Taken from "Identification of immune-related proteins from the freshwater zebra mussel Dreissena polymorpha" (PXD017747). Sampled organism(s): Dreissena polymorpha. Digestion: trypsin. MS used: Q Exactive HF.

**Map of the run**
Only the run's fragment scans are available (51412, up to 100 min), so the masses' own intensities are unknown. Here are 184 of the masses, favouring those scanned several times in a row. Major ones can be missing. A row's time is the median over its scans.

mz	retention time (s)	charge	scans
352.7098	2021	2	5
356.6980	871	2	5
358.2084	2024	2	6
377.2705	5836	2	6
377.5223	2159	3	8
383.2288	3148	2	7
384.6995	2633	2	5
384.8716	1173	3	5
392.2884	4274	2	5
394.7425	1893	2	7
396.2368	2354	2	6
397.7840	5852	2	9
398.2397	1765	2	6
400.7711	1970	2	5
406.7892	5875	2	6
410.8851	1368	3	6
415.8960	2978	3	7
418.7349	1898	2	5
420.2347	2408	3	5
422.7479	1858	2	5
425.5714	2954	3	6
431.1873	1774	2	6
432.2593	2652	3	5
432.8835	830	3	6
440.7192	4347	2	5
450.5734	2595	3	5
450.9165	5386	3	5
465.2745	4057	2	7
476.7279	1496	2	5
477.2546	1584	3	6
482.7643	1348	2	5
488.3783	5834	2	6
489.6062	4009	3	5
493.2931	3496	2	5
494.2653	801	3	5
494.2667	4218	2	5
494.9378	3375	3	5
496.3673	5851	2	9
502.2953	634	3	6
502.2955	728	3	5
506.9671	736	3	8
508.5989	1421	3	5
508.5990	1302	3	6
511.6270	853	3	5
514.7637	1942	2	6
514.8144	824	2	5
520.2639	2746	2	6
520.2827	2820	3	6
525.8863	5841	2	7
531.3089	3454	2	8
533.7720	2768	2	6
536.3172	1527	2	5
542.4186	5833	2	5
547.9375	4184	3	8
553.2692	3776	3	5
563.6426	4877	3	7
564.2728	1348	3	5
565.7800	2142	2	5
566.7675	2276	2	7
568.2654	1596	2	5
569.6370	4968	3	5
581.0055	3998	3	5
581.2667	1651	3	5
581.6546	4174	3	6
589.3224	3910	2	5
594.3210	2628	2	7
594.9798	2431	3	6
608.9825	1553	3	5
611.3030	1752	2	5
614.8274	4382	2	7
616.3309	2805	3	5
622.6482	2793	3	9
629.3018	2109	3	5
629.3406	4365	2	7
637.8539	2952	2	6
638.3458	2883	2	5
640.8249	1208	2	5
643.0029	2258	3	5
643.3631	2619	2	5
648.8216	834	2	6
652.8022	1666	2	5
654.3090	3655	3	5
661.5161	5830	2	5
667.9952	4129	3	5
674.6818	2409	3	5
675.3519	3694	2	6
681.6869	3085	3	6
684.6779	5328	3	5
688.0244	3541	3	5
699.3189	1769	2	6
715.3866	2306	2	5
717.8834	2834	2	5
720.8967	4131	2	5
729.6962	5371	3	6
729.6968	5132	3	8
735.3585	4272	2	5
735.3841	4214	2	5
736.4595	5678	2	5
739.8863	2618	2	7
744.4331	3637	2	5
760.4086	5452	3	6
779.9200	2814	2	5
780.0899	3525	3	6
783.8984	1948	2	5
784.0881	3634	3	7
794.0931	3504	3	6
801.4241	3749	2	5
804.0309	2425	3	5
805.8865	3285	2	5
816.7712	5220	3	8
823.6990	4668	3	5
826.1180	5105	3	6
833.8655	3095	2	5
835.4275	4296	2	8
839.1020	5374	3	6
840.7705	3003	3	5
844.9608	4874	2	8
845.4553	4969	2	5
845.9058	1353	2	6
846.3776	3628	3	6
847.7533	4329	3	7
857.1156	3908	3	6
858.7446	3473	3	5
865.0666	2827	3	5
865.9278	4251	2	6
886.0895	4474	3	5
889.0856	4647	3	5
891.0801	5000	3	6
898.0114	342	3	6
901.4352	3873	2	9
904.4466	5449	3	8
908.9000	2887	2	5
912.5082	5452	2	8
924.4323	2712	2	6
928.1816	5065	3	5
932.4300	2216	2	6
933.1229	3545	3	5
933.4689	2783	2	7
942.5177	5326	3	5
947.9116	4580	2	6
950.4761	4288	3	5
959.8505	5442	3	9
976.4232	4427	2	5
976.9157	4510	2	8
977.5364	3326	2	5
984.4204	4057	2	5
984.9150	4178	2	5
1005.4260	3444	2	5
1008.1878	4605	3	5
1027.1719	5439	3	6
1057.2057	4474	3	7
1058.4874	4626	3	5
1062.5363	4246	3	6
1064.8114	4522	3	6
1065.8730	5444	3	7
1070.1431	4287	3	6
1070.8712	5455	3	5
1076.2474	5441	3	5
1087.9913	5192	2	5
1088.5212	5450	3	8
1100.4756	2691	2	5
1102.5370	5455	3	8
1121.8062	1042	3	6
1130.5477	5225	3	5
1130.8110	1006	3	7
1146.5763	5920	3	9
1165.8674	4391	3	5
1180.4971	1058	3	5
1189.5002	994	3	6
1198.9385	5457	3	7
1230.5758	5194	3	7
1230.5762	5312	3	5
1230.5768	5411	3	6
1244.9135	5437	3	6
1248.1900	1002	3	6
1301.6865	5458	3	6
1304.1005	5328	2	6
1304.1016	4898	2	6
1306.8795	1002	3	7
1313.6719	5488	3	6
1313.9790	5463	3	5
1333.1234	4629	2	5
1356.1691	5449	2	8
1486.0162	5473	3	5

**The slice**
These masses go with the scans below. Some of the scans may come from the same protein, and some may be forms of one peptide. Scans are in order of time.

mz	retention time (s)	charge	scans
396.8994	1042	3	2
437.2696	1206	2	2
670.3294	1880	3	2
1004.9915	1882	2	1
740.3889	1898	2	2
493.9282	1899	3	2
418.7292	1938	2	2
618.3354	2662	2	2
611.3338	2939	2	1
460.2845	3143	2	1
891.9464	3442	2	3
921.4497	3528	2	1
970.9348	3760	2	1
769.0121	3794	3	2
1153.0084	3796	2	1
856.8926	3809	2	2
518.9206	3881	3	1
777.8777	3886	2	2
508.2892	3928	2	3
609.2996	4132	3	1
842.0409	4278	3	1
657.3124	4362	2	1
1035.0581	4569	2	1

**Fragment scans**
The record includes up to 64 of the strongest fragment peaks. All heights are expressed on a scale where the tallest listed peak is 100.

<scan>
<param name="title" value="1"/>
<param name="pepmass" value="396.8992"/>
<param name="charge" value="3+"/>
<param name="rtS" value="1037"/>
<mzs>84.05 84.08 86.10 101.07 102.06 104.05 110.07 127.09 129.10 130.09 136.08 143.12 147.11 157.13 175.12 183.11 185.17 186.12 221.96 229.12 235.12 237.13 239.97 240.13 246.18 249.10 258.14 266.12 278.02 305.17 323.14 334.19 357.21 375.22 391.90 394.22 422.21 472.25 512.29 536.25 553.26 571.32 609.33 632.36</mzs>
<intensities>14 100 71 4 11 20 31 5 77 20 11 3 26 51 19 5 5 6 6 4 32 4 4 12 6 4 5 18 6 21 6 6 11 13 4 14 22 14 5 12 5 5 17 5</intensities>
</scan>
Annotation:
  84.05 E-18 immonium
  84.08 K-17 immonium
  86.10 L/I immonium
  102.06 E immonium
  129.10 y1-18
  130.09 y1-17
  147.11 y1
  246.18 y2
  357.21 b3
  375.22 y3
  472.25 b8^2+
  632.36 y5
Proposed sequence: KLDTVEKEVK
Confidence: near certain, 98%
From: Oligomycin sensitivity conferral protein (DPMN_053814, A0A9D4HQM4)

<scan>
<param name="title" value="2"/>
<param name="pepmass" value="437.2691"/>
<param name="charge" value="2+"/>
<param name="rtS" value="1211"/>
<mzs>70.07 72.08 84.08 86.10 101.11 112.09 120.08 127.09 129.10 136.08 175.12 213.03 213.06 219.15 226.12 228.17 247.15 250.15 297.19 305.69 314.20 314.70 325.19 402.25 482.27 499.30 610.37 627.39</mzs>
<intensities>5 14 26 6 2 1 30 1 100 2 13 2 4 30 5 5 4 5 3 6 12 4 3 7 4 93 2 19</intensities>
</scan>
Annotation:
  70.07 P immonium
  72.08 V immonium
  84.08 K-17 immonium
  101.11 K immonium
  112.09 R-17 immonium
  120.08 F immonium
  175.12 y1
  219.15 a2
  226.12 int. PGA
  228.17 int. VK
  247.15 b2
  250.15 y5^2+
  305.69 y6-17^2+
  314.20 y6^2+
  325.19 int. PGAV
  402.25 y4
  482.27 y5-17
  499.30 y5
  610.37 y6-17
  627.39 y6
Proposed sequence: FVKPGAVR
Confidence: very likely, 90%
From: Glucosylceramidase (DPMN_085471, A0A9D4BLY6)

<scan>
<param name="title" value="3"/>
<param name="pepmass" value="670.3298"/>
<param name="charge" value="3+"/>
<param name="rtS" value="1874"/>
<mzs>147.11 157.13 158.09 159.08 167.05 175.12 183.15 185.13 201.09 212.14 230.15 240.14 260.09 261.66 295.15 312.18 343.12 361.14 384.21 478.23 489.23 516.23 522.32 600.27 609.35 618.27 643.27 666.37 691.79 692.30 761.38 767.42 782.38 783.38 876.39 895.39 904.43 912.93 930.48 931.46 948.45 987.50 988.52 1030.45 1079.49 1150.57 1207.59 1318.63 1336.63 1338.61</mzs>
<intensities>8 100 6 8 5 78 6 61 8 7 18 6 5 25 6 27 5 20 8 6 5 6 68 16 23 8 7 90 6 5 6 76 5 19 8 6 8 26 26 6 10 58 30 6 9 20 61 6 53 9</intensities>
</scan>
Annotation:
  157.13 a2
  158.09 y1-17
  159.08 int. AS
  175.12 y1
  185.13 b2
  212.14 int. TK-18
  230.15 int. TK
  260.09 int. SGD
  261.66 y4^2+
  295.15 y2-17
  312.18 y2
  361.14 int. SGDT
  384.21 y7^2+
  478.23 int. KEGY
  522.32 y4
  609.35 y5
  666.37 y6
  692.30 b14-17^2+
  767.42 y7
  783.38 y14^2+
  904.43 y17-17^2+
  912.93 y17^2+
  930.48 y8
  948.45 y18^2+
  987.50 y9
  1079.49 b11
  1150.57 y10
  1207.59 y11
  1318.63 y12-18
  1336.63 y12
Proposed sequence: LASGDTKEGYGYTGSPIHR
Confidence: near certain, 99%
From: Peptidyl-prolyl cis-trans isomerase (DPMN_174275, A0A9D4E4F8)

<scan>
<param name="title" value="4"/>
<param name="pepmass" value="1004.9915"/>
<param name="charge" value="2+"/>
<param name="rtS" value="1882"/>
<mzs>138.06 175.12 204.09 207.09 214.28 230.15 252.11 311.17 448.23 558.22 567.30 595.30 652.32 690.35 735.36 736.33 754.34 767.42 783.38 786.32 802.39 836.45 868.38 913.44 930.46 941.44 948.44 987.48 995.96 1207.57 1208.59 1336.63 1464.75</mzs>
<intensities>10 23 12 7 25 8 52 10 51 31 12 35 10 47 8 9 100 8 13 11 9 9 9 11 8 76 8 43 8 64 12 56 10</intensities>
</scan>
Same neutral mass as scan 3, at another charge and at about the same time. The peaks in common include that scan's y1, y7, y8, y9, y11, y12, y14^2+ and y18^2+.
Annotation:
  175.12 y1
  311.17 b4-18
  595.30 y11-18^2+
  767.42 y7
  783.38 y14^2+
  802.39 b8
  913.44 y8-17
  930.46 y8
  948.44 y18^2+
  987.48 y9
  995.96 precursor-18^2+
  1207.57 y11
  1336.63 y12
  1464.75 y13
Proposed sequence: LASGDTKEGYGYTGSPIHR
Confidence: near certain, 99%
From: Peptidyl-prolyl cis-trans isomerase (DPMN_174275, A0A9D4E4F8)

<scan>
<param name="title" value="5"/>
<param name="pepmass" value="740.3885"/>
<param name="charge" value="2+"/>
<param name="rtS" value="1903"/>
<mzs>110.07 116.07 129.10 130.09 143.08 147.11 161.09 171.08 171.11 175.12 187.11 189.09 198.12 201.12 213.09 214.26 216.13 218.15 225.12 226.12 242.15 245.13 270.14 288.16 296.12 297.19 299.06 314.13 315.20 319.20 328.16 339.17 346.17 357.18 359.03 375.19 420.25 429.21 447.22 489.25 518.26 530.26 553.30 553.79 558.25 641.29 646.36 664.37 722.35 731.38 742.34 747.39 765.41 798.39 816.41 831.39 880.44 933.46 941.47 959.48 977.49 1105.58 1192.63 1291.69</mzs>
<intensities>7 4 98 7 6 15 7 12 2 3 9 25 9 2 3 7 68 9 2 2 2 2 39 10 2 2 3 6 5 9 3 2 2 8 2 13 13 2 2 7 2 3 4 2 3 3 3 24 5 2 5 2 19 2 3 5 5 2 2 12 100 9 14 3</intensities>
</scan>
Annotation:
  129.10 y1-18
  130.09 y1-17
  147.11 y1
  161.09 a2
  171.08 b2-18
  187.11 int. VS
  189.09 b2
  198.12 int. SK-18
  201.12 y2-17
  213.09 int. PD
  216.13 int. SK
  218.15 y2
  245.13 int. PF
  270.14 b3-18
  288.16 b3
  296.12 int. PDT-18
  297.19 int. VSK-18
  314.13 int. PDT
  315.20 int. VSK
  319.20 y3
  328.16 int. TPF-18
  346.17 int. TPF
  357.18 b4-18
  375.19 b4
  420.25 y4
  447.22 int. TPFT
  489.25 y9^2+
  518.26 int. PFTTA
  553.30 y10^2+
  558.25 int. PDTPF
  664.37 y6
  731.38 precursor-18^2+
  765.41 y7
  798.39 b8-18
  816.41 b8
  880.44 y8
  959.48 y9-18
  977.49 y9
  1105.58 y10
  1192.63 y11
  1291.69 y12
Proposed sequence: STVSKPDTPFTTAK
Confidence: near certain, 99%
From: Peptidyl-prolyl cis-trans isomerase (DPMN_174275, A0A9D4E4F8)

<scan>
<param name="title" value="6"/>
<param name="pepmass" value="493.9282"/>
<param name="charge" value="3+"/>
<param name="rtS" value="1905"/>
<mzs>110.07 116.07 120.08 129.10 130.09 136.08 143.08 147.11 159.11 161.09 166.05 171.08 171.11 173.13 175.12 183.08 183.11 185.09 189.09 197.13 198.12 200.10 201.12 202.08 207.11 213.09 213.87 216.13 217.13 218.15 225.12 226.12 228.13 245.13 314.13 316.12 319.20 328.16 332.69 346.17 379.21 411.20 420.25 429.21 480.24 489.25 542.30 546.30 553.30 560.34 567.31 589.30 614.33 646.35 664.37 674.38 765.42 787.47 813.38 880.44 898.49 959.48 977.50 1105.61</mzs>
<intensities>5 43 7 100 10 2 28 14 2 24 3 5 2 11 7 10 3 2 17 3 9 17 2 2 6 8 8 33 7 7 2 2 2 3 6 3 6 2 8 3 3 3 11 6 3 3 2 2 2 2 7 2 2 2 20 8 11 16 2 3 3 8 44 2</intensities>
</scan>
The same neutral mass as scan 5, in a different charge state and at about the same time. The peaks in common include that scan's y3, y4, y6, y7, y8, y9, y9^2+ and y10^2+.
Annotation:
  120.08 F immonium
  129.10 y1-18
  130.09 y1-17
  147.11 y1
  161.09 a2
  171.08 b2-18
  189.09 b2
  201.12 y2-17
  218.15 y2
  314.13 int. PDT
  319.20 y3
  332.69 y6^2+
  420.25 y4
  480.24 y9-18^2+
  489.25 y9^2+
  553.30 y10^2+
  567.31 y5
  646.35 y12^2+
  664.37 y6
  765.42 y7
  880.44 y8
  959.48 y9-18
  977.50 y9
  1105.61 y10
Proposed sequence: STVSKPDTPFTTAK
Confidence: near certain, 99%
From: Peptidyl-prolyl cis-trans isomerase (DPMN_174275, A0A9D4E4F8)

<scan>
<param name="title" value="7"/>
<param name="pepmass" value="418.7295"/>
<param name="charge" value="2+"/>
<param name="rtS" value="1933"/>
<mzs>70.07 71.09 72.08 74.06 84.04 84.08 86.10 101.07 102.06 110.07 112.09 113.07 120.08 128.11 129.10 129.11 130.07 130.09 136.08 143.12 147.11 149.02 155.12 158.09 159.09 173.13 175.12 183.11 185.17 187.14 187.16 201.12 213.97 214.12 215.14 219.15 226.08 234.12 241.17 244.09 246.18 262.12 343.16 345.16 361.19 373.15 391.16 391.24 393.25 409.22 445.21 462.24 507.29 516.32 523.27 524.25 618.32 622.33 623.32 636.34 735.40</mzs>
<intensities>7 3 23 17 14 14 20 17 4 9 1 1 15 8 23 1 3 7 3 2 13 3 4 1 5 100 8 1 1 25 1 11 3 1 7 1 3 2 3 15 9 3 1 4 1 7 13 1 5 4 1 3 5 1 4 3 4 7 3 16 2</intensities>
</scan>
Annotation:
  72.08 V immonium
  74.06 a1
  84.04 E-18 immonium
  84.08 K-17 immonium
  102.06 E immonium
  120.08 F immonium
  129.10 y1-18
  130.09 y1-17
  147.11 y1
  173.13 a2
  183.11 b2-18
  201.12 b2
  226.08 int. EN-18
  234.12 int. NF-28
  244.09 int. EN
  246.18 y2
  262.12 int. NF
  343.16 int. VEN
  361.19 int. NFV
  373.15 int. ENF-18
  391.16 int. ENF
  393.25 y3
  507.29 y4
  618.32 y5-18
  636.34 y5
  735.40 y6
Proposed sequence: TVENFVK
Confidence: near certain, 99%
From: Peptidyl-prolyl cis-trans isomerase (DPMN_174275, A0A9D4E4F8)

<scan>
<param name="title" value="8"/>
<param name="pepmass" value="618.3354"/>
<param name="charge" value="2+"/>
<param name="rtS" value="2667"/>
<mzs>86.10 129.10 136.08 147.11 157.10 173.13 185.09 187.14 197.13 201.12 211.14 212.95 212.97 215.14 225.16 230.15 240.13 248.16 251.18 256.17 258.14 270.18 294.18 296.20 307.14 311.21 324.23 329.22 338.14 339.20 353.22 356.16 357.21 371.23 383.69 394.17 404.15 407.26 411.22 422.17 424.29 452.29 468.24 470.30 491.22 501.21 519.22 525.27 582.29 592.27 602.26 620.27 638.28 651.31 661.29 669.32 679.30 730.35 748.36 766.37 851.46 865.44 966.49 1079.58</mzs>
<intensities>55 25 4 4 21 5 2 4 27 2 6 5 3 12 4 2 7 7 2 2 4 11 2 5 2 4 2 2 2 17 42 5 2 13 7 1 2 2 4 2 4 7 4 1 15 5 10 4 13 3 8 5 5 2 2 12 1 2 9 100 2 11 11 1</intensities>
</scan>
Annotation:
  86.10 L/I immonium
  129.10 a2
  136.08 Y immonium
  147.11 y1
  157.10 b2
  173.13 int. TV-28
  185.09 int. PS
  187.14 int. IT-28
  197.13 int. VP
  201.12 int. TV
  215.14 int. IT
  230.15 y2-18
  248.16 y2
  270.18 b3
  353.22 b4-18
  356.16 int. PSGGG
  371.23 b4
  383.69 y8^2+
  411.22 y3
  452.29 b5-18
  468.24 y4
  470.30 b5
  519.22 int. PSGGGY
  525.27 y5
  582.29 y6
  651.31 y7-18
  669.32 y7
  748.36 y8-18
  766.37 y8
  865.44 y9
  966.49 y10
  1079.58 y11
Proposed sequence: GVITVPSGGGYTK
Confidence: near certain, 99%
From: Glucosylceramidase (DPMN_085471, A0A9D4BLY6)

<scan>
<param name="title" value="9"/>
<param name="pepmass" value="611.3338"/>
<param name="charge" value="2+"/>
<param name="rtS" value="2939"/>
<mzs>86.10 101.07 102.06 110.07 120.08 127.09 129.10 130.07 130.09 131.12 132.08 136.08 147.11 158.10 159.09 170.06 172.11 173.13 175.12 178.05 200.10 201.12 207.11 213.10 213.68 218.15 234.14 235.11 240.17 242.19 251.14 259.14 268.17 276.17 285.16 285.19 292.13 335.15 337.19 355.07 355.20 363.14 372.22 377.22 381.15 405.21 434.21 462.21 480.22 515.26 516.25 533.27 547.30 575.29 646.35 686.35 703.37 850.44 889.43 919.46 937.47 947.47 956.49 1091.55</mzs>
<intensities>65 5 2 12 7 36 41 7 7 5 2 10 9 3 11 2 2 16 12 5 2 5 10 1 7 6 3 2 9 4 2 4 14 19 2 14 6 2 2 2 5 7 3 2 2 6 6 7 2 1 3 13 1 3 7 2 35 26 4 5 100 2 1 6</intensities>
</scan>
Annotation: nothing assigned
Proposed sequence: no peptide assigned

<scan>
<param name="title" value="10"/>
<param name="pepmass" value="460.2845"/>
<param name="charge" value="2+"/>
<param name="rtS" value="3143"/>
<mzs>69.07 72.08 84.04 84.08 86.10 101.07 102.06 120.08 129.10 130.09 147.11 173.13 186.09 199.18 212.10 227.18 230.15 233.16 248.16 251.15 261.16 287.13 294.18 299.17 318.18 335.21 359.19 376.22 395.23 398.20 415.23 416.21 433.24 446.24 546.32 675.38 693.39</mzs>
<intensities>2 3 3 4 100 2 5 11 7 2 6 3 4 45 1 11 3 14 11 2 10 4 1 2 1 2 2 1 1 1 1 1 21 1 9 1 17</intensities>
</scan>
Annotation:
  84.04 Q-17 immonium
  84.08 K-17 immonium
  86.10 L/I immonium
  101.07 Q immonium
  120.08 F immonium
  129.10 y1-18
  130.09 y1-17
  147.11 y1
  186.09 int. GQ
  199.18 a2
  227.18 b2
  230.15 y2-18
  233.16 int. IF-28
  248.16 y2
  261.16 int. IF
  287.13 int. GQT
  299.17 int. IGQ
  318.18 int. FIG
  359.19 y3-17
  376.22 y3
  395.23 y7-17^2+
  415.23 y4-18
  416.21 y4-17
  433.24 y4
  446.24 int. FIGQ
  546.32 y5
  675.38 y6-18
  693.39 y6
Proposed sequence: IIFIGQTK
Confidence: likely, 80%
Runners-up: LIFIGQTK [long shot, 15%]
From: Glucosylceramidase (DPMN_085471, A0A9D4BLY6)

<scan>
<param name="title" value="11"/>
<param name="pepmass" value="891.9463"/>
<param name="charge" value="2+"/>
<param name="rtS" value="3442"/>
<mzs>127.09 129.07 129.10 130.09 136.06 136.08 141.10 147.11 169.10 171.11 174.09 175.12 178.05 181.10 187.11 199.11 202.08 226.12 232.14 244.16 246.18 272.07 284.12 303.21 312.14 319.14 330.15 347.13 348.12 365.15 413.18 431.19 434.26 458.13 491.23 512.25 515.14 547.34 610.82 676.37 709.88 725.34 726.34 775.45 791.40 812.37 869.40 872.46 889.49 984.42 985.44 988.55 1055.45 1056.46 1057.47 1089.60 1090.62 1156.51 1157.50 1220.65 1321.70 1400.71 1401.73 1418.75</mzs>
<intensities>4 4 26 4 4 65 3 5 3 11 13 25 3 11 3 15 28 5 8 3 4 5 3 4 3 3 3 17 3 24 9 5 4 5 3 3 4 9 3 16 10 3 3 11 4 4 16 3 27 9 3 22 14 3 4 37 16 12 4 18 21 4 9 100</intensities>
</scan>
Annotation:
  136.08 Y immonium
  171.11 int. PT-28
  174.09 a2
  175.12 y1
  181.10 int. PT-18
  199.11 int. PT
  202.08 b2
  303.21 y2
  312.14 int. PTM-18
  330.15 int. PTM
  347.13 b3-18
  348.12 b3-17
  365.15 b3
  431.19 int. PTMT
  434.26 y3
  547.34 y4
  610.82 y10^2+
  676.37 y5
  709.88 y12^2+
  775.45 y6
  791.40 y13^2+
  872.46 y7-17
  889.49 y7
  988.55 y8
  1089.60 y9
  1220.65 y10
  1321.70 y11
  1400.71 y12-18
  1401.73 y12-17
  1418.75 y12
Proposed sequence: NSYPTMTVNVELMKR
Confidence: near certain, 99%
From: Glucosylceramidase (DPMN_085471, A0A9D4BLY6)

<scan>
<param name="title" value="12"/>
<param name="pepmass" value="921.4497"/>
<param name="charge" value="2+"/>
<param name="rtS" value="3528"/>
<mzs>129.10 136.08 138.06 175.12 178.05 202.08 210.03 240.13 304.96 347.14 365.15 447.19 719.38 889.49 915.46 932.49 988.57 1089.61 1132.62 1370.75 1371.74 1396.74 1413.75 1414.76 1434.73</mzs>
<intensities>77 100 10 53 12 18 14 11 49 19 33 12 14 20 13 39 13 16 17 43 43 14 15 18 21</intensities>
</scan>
Annotation:
  136.08 Y immonium
  175.12 y1
  202.08 b2
  347.14 b3-18
  365.15 b3
  447.19 int. PTM(ox)T
  719.38 y5
  915.46 y7-17
  932.49 y7
  1132.62 y9
  1413.75 y12-64
  1414.76 y12-64 iso1
Proposed sequence: NSYPTM(ox)TVNVELMK(carb)R
Confidence: long shot, 30%
From: Glucosylceramidase (DPMN_085471, A0A9D4BLY6), if the peptide is right

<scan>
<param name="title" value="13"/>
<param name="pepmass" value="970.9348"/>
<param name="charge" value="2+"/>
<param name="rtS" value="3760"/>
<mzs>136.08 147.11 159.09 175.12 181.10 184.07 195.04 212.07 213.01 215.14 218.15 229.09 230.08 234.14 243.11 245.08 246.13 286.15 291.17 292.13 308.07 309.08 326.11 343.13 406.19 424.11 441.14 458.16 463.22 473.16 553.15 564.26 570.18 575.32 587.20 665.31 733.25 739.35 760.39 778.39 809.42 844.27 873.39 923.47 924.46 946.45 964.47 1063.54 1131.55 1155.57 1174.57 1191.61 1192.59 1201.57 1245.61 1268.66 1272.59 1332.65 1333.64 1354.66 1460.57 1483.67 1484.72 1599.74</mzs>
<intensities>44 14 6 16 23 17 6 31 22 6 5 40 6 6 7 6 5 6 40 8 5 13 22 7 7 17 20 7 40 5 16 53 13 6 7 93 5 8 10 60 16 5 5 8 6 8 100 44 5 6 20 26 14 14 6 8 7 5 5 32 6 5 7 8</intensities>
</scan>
Annotation:
  136.08 Y immonium
  147.11 y1
  159.09 W immonium
  212.07 b2-17
  215.14 int. LT
  229.09 b2
  230.08 int. ND
  234.14 y2
  245.08 int. DE
  286.15 int. VW
  291.17 y3
  292.13 int. YQ
  326.11 b3-17
  343.13 b3
  406.19 y4
  441.14 b4-17
  458.16 b4
  463.22 y5
  473.16 int. NNDE
  564.26 y6
  570.18 b5-17
  587.20 b5
  665.31 y7
  760.39 y8-18
  778.39 y8
  946.45 y9-18
  964.47 y9
  1063.54 y10
  1174.57 y11-17
  1191.61 y11
  1354.66 y12
Proposed sequence: NNNDEYQVWLTTGDGSK
Confidence: near certain, 99%
From: Glucosylceramidase (DPMN_085471, A0A9D4BLY6)

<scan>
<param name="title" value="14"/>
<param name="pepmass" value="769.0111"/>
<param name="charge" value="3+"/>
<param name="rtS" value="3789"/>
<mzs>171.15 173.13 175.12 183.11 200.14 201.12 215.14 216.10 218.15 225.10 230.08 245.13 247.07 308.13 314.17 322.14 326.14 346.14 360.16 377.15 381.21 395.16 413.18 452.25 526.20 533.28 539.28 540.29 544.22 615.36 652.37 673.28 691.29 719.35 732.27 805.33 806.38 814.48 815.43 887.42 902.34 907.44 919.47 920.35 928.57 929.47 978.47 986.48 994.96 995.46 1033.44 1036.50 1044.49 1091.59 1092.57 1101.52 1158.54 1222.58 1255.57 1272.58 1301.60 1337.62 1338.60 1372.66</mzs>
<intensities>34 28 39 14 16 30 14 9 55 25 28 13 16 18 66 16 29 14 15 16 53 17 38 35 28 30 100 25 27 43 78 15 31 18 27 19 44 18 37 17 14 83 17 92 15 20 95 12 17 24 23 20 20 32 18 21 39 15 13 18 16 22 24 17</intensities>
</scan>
Annotation:
  200.14 y2-18
  201.12 y2-17
  218.15 y2
  225.10 int. SH
  230.08 int. DN
  308.13 b3-18
  322.14 int. SAY
  326.14 b3
  381.21 y3
  395.16 b4-18
  413.18 b4
  452.25 y4
  526.20 b5-18
  539.28 y5
  544.22 b5
  652.37 y6
  673.28 b6-18
  691.29 b6
  805.33 b8
  815.43 y7
  902.34 b9-18
  920.35 b9
  929.47 y8
  1033.44 b10
  1044.49 y9
  1101.52 y10
  1158.54 y11
  1255.57 y12-17
  1272.58 y12
Proposed sequence: TSHSMFGGDLNGGDNYLSAYAK
Confidence: near certain, 99%
From: Glucosylceramidase (DPMN_085471, A0A9D4BLY6)

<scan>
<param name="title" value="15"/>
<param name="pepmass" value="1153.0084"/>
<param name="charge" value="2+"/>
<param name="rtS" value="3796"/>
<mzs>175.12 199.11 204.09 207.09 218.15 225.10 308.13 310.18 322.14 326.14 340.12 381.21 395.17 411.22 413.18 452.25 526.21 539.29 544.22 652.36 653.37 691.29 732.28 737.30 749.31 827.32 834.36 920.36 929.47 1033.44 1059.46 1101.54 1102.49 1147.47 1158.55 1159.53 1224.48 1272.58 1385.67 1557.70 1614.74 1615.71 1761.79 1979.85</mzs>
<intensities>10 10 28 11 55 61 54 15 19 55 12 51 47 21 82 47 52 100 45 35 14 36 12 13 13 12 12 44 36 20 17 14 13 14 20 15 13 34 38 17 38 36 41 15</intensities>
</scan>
The same neutral mass as scan 14, in a different charge state and at about the same time. The peaks in common include scan 14's y3, y4, y5, y6, y8, y10, y11 and y12.
Annotation:
  207.09 int. SH-18
  218.15 y2
  225.10 int. SH
  308.13 b3-18
  322.14 int. SAY
  326.14 b3
  381.21 y3
  395.17 b4-18
  413.18 b4
  452.25 y4
  526.21 b5-18
  539.29 y5
  544.22 b5
  652.36 y6
  691.29 b6
  737.30 b15-17^2+
  827.32 b16^2+
  920.36 b9
  929.47 y8
  1033.44 b10
  1101.54 y10
  1102.49 y21^2+
  1147.47 b11
  1158.55 y11
  1272.58 y12
  1385.67 y13
  1557.70 y15
  1614.74 y16
  1761.79 y17
  1979.85 y19
Proposed sequence: TSHSMFGGDLNGGDNYLSAYAK
Confidence: near certain, 99%
From: Glucosylceramidase (DPMN_085471, A0A9D4BLY6)

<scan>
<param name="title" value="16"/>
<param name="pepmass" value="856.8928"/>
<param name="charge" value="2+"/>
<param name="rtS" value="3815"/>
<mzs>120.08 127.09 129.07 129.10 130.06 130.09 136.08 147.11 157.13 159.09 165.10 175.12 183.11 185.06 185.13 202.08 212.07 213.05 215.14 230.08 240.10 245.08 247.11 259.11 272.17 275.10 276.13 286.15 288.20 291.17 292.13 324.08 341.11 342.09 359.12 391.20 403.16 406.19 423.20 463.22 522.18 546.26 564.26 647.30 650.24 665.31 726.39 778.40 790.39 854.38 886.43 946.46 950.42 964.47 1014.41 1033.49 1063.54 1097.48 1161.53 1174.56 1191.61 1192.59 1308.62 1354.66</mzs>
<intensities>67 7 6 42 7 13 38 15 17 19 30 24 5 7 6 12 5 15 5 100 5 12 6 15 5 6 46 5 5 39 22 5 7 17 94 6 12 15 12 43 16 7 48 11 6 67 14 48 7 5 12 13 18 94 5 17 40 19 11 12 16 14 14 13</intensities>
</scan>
Compared with scan 13, the neutral mass is about 228.08 Da lighter. Recurring here: that scan's y5, y6, y7, y8, y9, y10, y11 and y12. Shifted by that mass: scan 13's b4 to 230.08 (b2 here), b5 to 359.12 (b3 here).
Annotation:
  129.10 y1-18
  130.09 y1-17
  136.08 Y immonium
  147.11 y1
  159.09 W immonium
  202.08 a2
  212.07 b2-18
  213.05 b2-17
  215.14 int. LT
  230.08 b2
  245.08 int. DE
  286.15 int. VW
  291.17 y3
  292.13 int. YQ
  341.11 b3-18
  342.09 b3-17
  359.12 b3
  391.20 int. YQV
  406.19 y4
  463.22 y5
  522.18 b4
  546.26 y6-18
  564.26 y6
  647.30 y7-18
  650.24 b5
  665.31 y7
  778.40 y8
  946.46 y9-18
  964.47 y9
  1063.54 y10
  1191.61 y11
  1354.66 y12
Proposed sequence: NDEYQVWLTTGDGSK
Confidence: near certain, 99%
From: Glucosylceramidase (DPMN_085471, A0A9D4BLY6)

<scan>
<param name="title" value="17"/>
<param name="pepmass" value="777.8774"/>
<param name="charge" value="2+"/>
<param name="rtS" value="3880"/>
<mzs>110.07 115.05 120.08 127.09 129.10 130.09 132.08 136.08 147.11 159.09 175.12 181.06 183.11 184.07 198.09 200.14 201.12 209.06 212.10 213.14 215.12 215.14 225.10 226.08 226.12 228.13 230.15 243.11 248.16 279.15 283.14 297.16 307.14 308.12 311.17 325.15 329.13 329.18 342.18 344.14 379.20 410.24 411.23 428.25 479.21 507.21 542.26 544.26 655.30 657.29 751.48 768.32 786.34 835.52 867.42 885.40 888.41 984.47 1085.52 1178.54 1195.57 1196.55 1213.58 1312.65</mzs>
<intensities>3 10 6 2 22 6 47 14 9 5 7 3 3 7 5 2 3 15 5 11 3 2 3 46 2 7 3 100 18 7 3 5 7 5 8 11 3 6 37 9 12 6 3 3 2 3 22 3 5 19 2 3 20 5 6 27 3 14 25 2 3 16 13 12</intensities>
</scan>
Annotation:
  129.10 y1-18
  130.09 y1-17
  136.08 Y immonium
  147.11 y1
  183.11 int. TV-18
  200.14 int. QV-28
  201.12 int. TV
  215.12 a2
  225.10 b2-18
  226.08 b2-17
  228.13 int. QV
  230.15 y2-18
  243.11 b2
  248.16 y2
  311.17 int. VQT-18
  325.15 b3-17
  329.18 int. VQT
  342.18 b3
  344.14 int. VED
  379.20 y3
  428.25 int. VQTV
  507.21 int. VEDY
  542.26 y4
  657.29 y5
  768.32 y6-18
  786.34 y6
  885.40 y7
  984.47 y8
  1085.52 y9
  1195.57 y10-18
  1196.55 y10-17
  1213.58 y10
  1312.65 y11
Proposed sequence: NQVQTVVEDYMTK
Confidence: near certain, 99%
From: Tetraspanin (DPMN_123724, A0A9D4GQW6)

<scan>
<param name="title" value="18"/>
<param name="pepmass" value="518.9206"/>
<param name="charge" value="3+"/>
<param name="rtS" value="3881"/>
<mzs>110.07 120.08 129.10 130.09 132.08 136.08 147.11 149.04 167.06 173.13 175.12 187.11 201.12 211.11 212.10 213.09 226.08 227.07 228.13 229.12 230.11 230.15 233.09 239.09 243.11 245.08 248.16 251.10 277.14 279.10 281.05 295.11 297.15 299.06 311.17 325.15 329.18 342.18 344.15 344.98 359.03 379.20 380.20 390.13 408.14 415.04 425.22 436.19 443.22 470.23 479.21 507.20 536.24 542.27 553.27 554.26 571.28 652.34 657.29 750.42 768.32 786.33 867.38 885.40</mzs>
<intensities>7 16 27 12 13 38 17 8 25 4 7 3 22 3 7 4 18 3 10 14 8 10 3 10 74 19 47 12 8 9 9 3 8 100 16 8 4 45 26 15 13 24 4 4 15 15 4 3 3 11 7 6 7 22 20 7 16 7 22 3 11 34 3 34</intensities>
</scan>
The same neutral mass as scan 17, at another charge and at about the same time. Recurring here: scan 17's b3, y1, y2, y3, y4, y5, y6 and y7.
Annotation:
  129.10 y1-18
  130.09 y1-17
  136.08 Y immonium
  147.11 y1
  173.13 int. TV-28
  201.12 int. TV
  211.11 int. VE-18
  212.10 int. QT-18
  226.08 b2-17
  227.07 int. ED-18
  228.13 int. QV
  229.12 int. VE
  230.11 int. QT
  230.15 y2-18
  233.09 int. MT
  243.11 b2
  245.08 int. ED
  248.16 y2
  251.10 int. DY-28
  279.10 int. DY
  295.11 int. YM
  311.17 int. VQT-18
  325.15 b3-17
  329.18 int. VQT
  342.18 b3
  344.15 int. VED
  379.20 y3
  390.13 int. EDY-18
  408.14 int. EDY
  470.23 b4
  542.27 y4
  553.27 b5-18
  554.26 b5-17
  571.28 b5
  652.34 b6-18
  657.29 y5
  768.32 y6-18
  786.33 y6
  867.38 y7-18
  885.40 y7
Proposed sequence: NQVQTVVEDYMTK
Confidence: near certain, 99%
From: Tetraspanin (DPMN_123724, A0A9D4GQW6)

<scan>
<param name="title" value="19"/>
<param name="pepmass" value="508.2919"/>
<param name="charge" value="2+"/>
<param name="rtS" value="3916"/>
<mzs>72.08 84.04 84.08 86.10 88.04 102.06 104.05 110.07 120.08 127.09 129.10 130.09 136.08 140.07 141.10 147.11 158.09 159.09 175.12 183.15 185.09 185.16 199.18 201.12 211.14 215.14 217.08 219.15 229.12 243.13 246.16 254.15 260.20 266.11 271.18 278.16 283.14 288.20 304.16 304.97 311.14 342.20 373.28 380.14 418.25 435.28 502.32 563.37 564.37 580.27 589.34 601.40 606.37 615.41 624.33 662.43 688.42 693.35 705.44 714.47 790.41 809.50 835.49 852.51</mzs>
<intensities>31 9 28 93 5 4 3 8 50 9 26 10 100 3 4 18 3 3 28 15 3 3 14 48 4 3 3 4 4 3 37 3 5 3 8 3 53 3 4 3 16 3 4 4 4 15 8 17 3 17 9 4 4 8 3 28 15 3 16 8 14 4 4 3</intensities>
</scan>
Annotation:
  72.08 V immonium
  86.10 L/I immonium
  120.08 F immonium
  136.08 Y immonium
  158.09 y1-17
  175.12 y1
  271.18 y2-17
  283.14 a2
  288.20 y2
  311.14 b2
  418.25 y3-17
  435.28 y3
  589.34 y4-17
  606.37 y4
  688.42 y5-17
  705.44 y5
  835.49 y6-17
  852.51 y6
Proposed sequence: YFVK(carb)FIR
Confidence: very likely, 90%
From: Glucosylceramidase (DPMN_085471, A0A9D4BLY6)

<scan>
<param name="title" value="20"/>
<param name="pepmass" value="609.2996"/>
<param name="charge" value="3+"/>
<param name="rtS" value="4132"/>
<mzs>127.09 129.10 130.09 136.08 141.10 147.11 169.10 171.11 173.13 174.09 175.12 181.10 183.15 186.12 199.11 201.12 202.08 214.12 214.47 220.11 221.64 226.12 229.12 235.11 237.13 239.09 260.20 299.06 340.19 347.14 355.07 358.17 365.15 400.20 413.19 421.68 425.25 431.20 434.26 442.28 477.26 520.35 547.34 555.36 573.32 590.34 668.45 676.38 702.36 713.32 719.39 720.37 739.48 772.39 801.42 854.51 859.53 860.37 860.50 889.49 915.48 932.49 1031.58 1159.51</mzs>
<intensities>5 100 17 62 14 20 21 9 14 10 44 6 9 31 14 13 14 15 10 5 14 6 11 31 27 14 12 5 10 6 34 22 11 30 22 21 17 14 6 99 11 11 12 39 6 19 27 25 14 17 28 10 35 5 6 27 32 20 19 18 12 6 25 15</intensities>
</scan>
Compared with scan 11, the neutral mass is about 43.00 Da heavier. Recurring here: that scan's b2, b3 and y1. Shifted by that mass: scan 11's y3 to 477.26, y4 to 590.34, y5 to 719.39, y7 to 932.49.
Annotation:
  136.08 Y immonium
  174.09 a2
  175.12 y1
  202.08 b2
  347.14 b3-18
  365.15 b3
  431.20 int. PTMT
  477.26 y3
  573.32 y4-17
  590.34 y4
  702.36 y5-17
  719.39 y5
  801.42 y6-17
  915.48 y7-17
  932.49 y7
Proposed sequence: NSYPTMTVNVELMK(carb)R
Confidence: very likely, 90%
From: Glucosylceramidase (DPMN_085471, A0A9D4BLY6)

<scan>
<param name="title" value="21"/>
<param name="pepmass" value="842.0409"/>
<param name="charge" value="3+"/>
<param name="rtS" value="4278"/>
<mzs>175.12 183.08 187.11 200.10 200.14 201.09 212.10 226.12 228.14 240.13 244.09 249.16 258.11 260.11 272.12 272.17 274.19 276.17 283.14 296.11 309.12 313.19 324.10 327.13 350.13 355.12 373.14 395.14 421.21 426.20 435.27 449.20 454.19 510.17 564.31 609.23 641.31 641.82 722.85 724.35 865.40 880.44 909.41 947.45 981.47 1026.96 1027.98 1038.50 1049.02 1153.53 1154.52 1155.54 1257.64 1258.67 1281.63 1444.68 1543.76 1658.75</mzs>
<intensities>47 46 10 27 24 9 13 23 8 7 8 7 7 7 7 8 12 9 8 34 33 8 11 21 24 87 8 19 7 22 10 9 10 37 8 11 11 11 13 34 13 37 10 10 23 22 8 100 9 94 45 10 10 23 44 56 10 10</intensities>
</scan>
Annotation:
  175.12 y1
  183.08 b2-18
  201.09 b2
  244.09 int. AGD
  258.11 b3
  260.11 int. VC(cam)
  272.12 int. GDV
  296.11 int. C(cam)Y-28
  324.10 int. C(cam)Y
  350.13 int. YAD
  355.12 b4-18
  373.14 b4
  395.14 int. C(cam)YA
  435.27 y3
  449.20 int. YADV
  454.19 b5-18
  510.17 int. C(cam)YAD
  564.31 y4
  641.31 y11^2+
  641.82 y11^2+ iso1
  722.85 y12^2+
  724.35 y5
  865.40 y15^2+
  880.44 y7
  981.47 y8
  1026.96 y17^2+
  1038.50 y9
  1153.53 y10
  1281.63 y11
  1444.68 y12
  1543.76 y13
Proposed sequence: EAGDVC(cam)YADVYKDGTGVC(cam)EFLR
Confidence: near certain, 99%
From: RRM domain-containing protein (DPMN_009222, A0A9D4N0V1)

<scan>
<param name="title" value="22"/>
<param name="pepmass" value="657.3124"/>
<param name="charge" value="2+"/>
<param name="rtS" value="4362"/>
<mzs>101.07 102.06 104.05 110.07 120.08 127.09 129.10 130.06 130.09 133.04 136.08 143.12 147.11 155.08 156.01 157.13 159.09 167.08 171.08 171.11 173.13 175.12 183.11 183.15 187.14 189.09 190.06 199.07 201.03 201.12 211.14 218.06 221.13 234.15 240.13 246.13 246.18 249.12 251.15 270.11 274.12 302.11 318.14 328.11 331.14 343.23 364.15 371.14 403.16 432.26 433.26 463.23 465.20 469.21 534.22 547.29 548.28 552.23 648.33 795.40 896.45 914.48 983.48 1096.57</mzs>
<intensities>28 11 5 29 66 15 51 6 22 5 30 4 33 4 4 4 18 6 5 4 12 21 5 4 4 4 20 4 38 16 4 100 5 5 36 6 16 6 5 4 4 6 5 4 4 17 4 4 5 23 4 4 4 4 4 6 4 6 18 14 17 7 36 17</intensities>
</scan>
Annotation:
  120.08 F immonium
  129.10 y1-18
  130.09 y1-17
  133.04 C(cam) immonium
  147.11 y1
  159.09 W immonium
  171.08 int. ST-18
  173.13 int. LS-28
  183.11 int. LS-18
  189.09 int. ST
  190.06 a2
  201.12 int. LS
  218.06 b2
  221.13 int. TF-28
  246.13 int. C(cam)L-28
  246.18 y2
  249.12 int. TF
  274.12 int. C(cam)L
  302.11 int. DW
  331.14 b3
  364.15 int. FTD
  403.16 int. TDW
  432.26 y3
  547.29 y4
  648.33 y5
  795.40 y6
  896.45 y7
  983.48 y8
  1096.57 y9
Proposed sequence: GC(cam)LSTFTDWVK
Confidence: near certain, 99%
From: Tetraspanin (DPMN_123724, A0A9D4GQW6)

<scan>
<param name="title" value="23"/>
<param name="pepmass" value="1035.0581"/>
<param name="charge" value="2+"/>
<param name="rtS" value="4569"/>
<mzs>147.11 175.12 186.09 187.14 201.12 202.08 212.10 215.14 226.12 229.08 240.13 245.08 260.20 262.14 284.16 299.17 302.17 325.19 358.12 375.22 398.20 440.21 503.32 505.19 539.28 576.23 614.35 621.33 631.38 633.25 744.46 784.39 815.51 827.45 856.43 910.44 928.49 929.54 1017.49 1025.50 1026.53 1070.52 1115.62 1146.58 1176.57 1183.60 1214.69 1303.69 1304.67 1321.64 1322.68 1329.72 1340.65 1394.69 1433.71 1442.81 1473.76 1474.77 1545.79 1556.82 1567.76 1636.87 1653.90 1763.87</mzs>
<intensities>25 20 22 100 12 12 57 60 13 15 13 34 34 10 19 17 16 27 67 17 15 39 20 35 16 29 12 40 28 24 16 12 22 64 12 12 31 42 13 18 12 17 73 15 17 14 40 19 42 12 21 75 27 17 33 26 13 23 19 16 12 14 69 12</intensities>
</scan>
Annotation:
  147.11 y1
  187.14 a2
  215.14 b2
  260.20 y2
  299.17 int. NAI
  375.22 y3
  503.32 y4
  614.35 y5-17
  631.38 y5
  744.46 y6
  815.51 y7
  929.54 y8
  1026.53 precursor-17^2+
  1115.62 y9
  1214.69 y10
  1329.72 y11
  1442.81 y12
  1556.82 y13
Proposed sequence: TINT(-h2o)TNIDVWNAIQKDLK
Confidence: toss-up, 45%
Runners-up: TINTT(-h2o)NIDVWNAIQKDLK [toss-up, 45%]
From: Tetraspanin (DPMN_123724, A0A9D4GQW6)

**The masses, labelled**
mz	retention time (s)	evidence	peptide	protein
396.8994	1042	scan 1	KLDTVEKEVK	Oligomycin sensitivity conferral protein (A0A9D4HQM4)
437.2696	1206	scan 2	FVKPGAVR	Glucosylceramidase (A0A9D4BLY6)
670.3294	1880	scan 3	LASGDTKEGYGYTGSPIHR	Peptidyl-prolyl cis-trans isomerase (A0A9D4E4F8)
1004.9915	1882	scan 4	LASGDTKEGYGYTGSPIHR	Peptidyl-prolyl cis-trans isomerase (A0A9D4E4F8)
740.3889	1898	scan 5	STVSKPDTPFTTAK	Peptidyl-prolyl cis-trans isomerase (A0A9D4E4F8)
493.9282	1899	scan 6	STVSKPDTPFTTAK	Peptidyl-prolyl cis-trans isomerase (A0A9D4E4F8)
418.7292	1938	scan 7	TVENFVK	Peptidyl-prolyl cis-trans isomerase (A0A9D4E4F8)
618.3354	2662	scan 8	GVITVPSGGGYTK	Glucosylceramidase (A0A9D4BLY6)
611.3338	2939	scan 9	not assigned	-
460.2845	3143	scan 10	IIFIGQTK (I or L uncertain)	Glucosylceramidase (A0A9D4BLY6)
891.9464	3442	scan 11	NSYPTMTVNVELMKR	Glucosylceramidase (A0A9D4BLY6)
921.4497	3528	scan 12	NSYPTM(ox)TVNVELMK(carb)R (only a guess)	Glucosylceramidase (A0A9D4BLY6), if the peptide is right
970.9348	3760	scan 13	NNNDEYQVWLTTGDGSK	Glucosylceramidase (A0A9D4BLY6)
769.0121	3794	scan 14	TSHSMFGGDLNGGDNYLSAYAK	Glucosylceramidase (A0A9D4BLY6)
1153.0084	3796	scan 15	TSHSMFGGDLNGGDNYLSAYAK	Glucosylceramidase (A0A9D4BLY6)
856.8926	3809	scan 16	NDEYQVWLTTGDGSK	Glucosylceramidase (A0A9D4BLY6)
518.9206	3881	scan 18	NQVQTVVEDYMTK	Tetraspanin (A0A9D4GQW6)
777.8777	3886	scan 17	NQVQTVVEDYMTK	Tetraspanin (A0A9D4GQW6)
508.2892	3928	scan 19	YFVK(carb)FIR	Glucosylceramidase (A0A9D4BLY6)
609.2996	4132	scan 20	NSYPTMTVNVELMK(carb)R	Glucosylceramidase (A0A9D4BLY6)
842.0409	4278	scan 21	EAGDVC(cam)YADVYKDGTGVC(cam)EFLR	RRM domain-containing protein (A0A9D4N0V1)
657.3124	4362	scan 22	GC(cam)LSTFTDWVK	Tetraspanin (A0A9D4GQW6)
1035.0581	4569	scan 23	TINT(-h2o)TNIDVWNAIQKDLK (site uncertain)	Tetraspanin (A0A9D4GQW6)

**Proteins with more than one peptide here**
- Scans 2, 8, 10, 11, 13, 14, 15, 16, 19 and 20: 8 peptides of Glucosylceramidase (DPMN_085471, A0A9D4BLY6). These scans cover residues 25-41, 183-211, 234-248, 344-351, 382-394 and 407-414 of its 430 residues. Scan 12 may belong here too.
- Scans 3, 4, 5, 6 and 7: 3 peptides of Peptidyl-prolyl cis-trans isomerase (DPMN_174275, A0A9D4E4F8). These scans cover residues 61-86 and 193-206 of its 213 residues.
- Scans 17, 18, 22 and 23: 3 peptides of Tetraspanin (DPMN_123724, A0A9D4GQW6). These scans cover residues 108-138 and 178-188 of its 226 residues.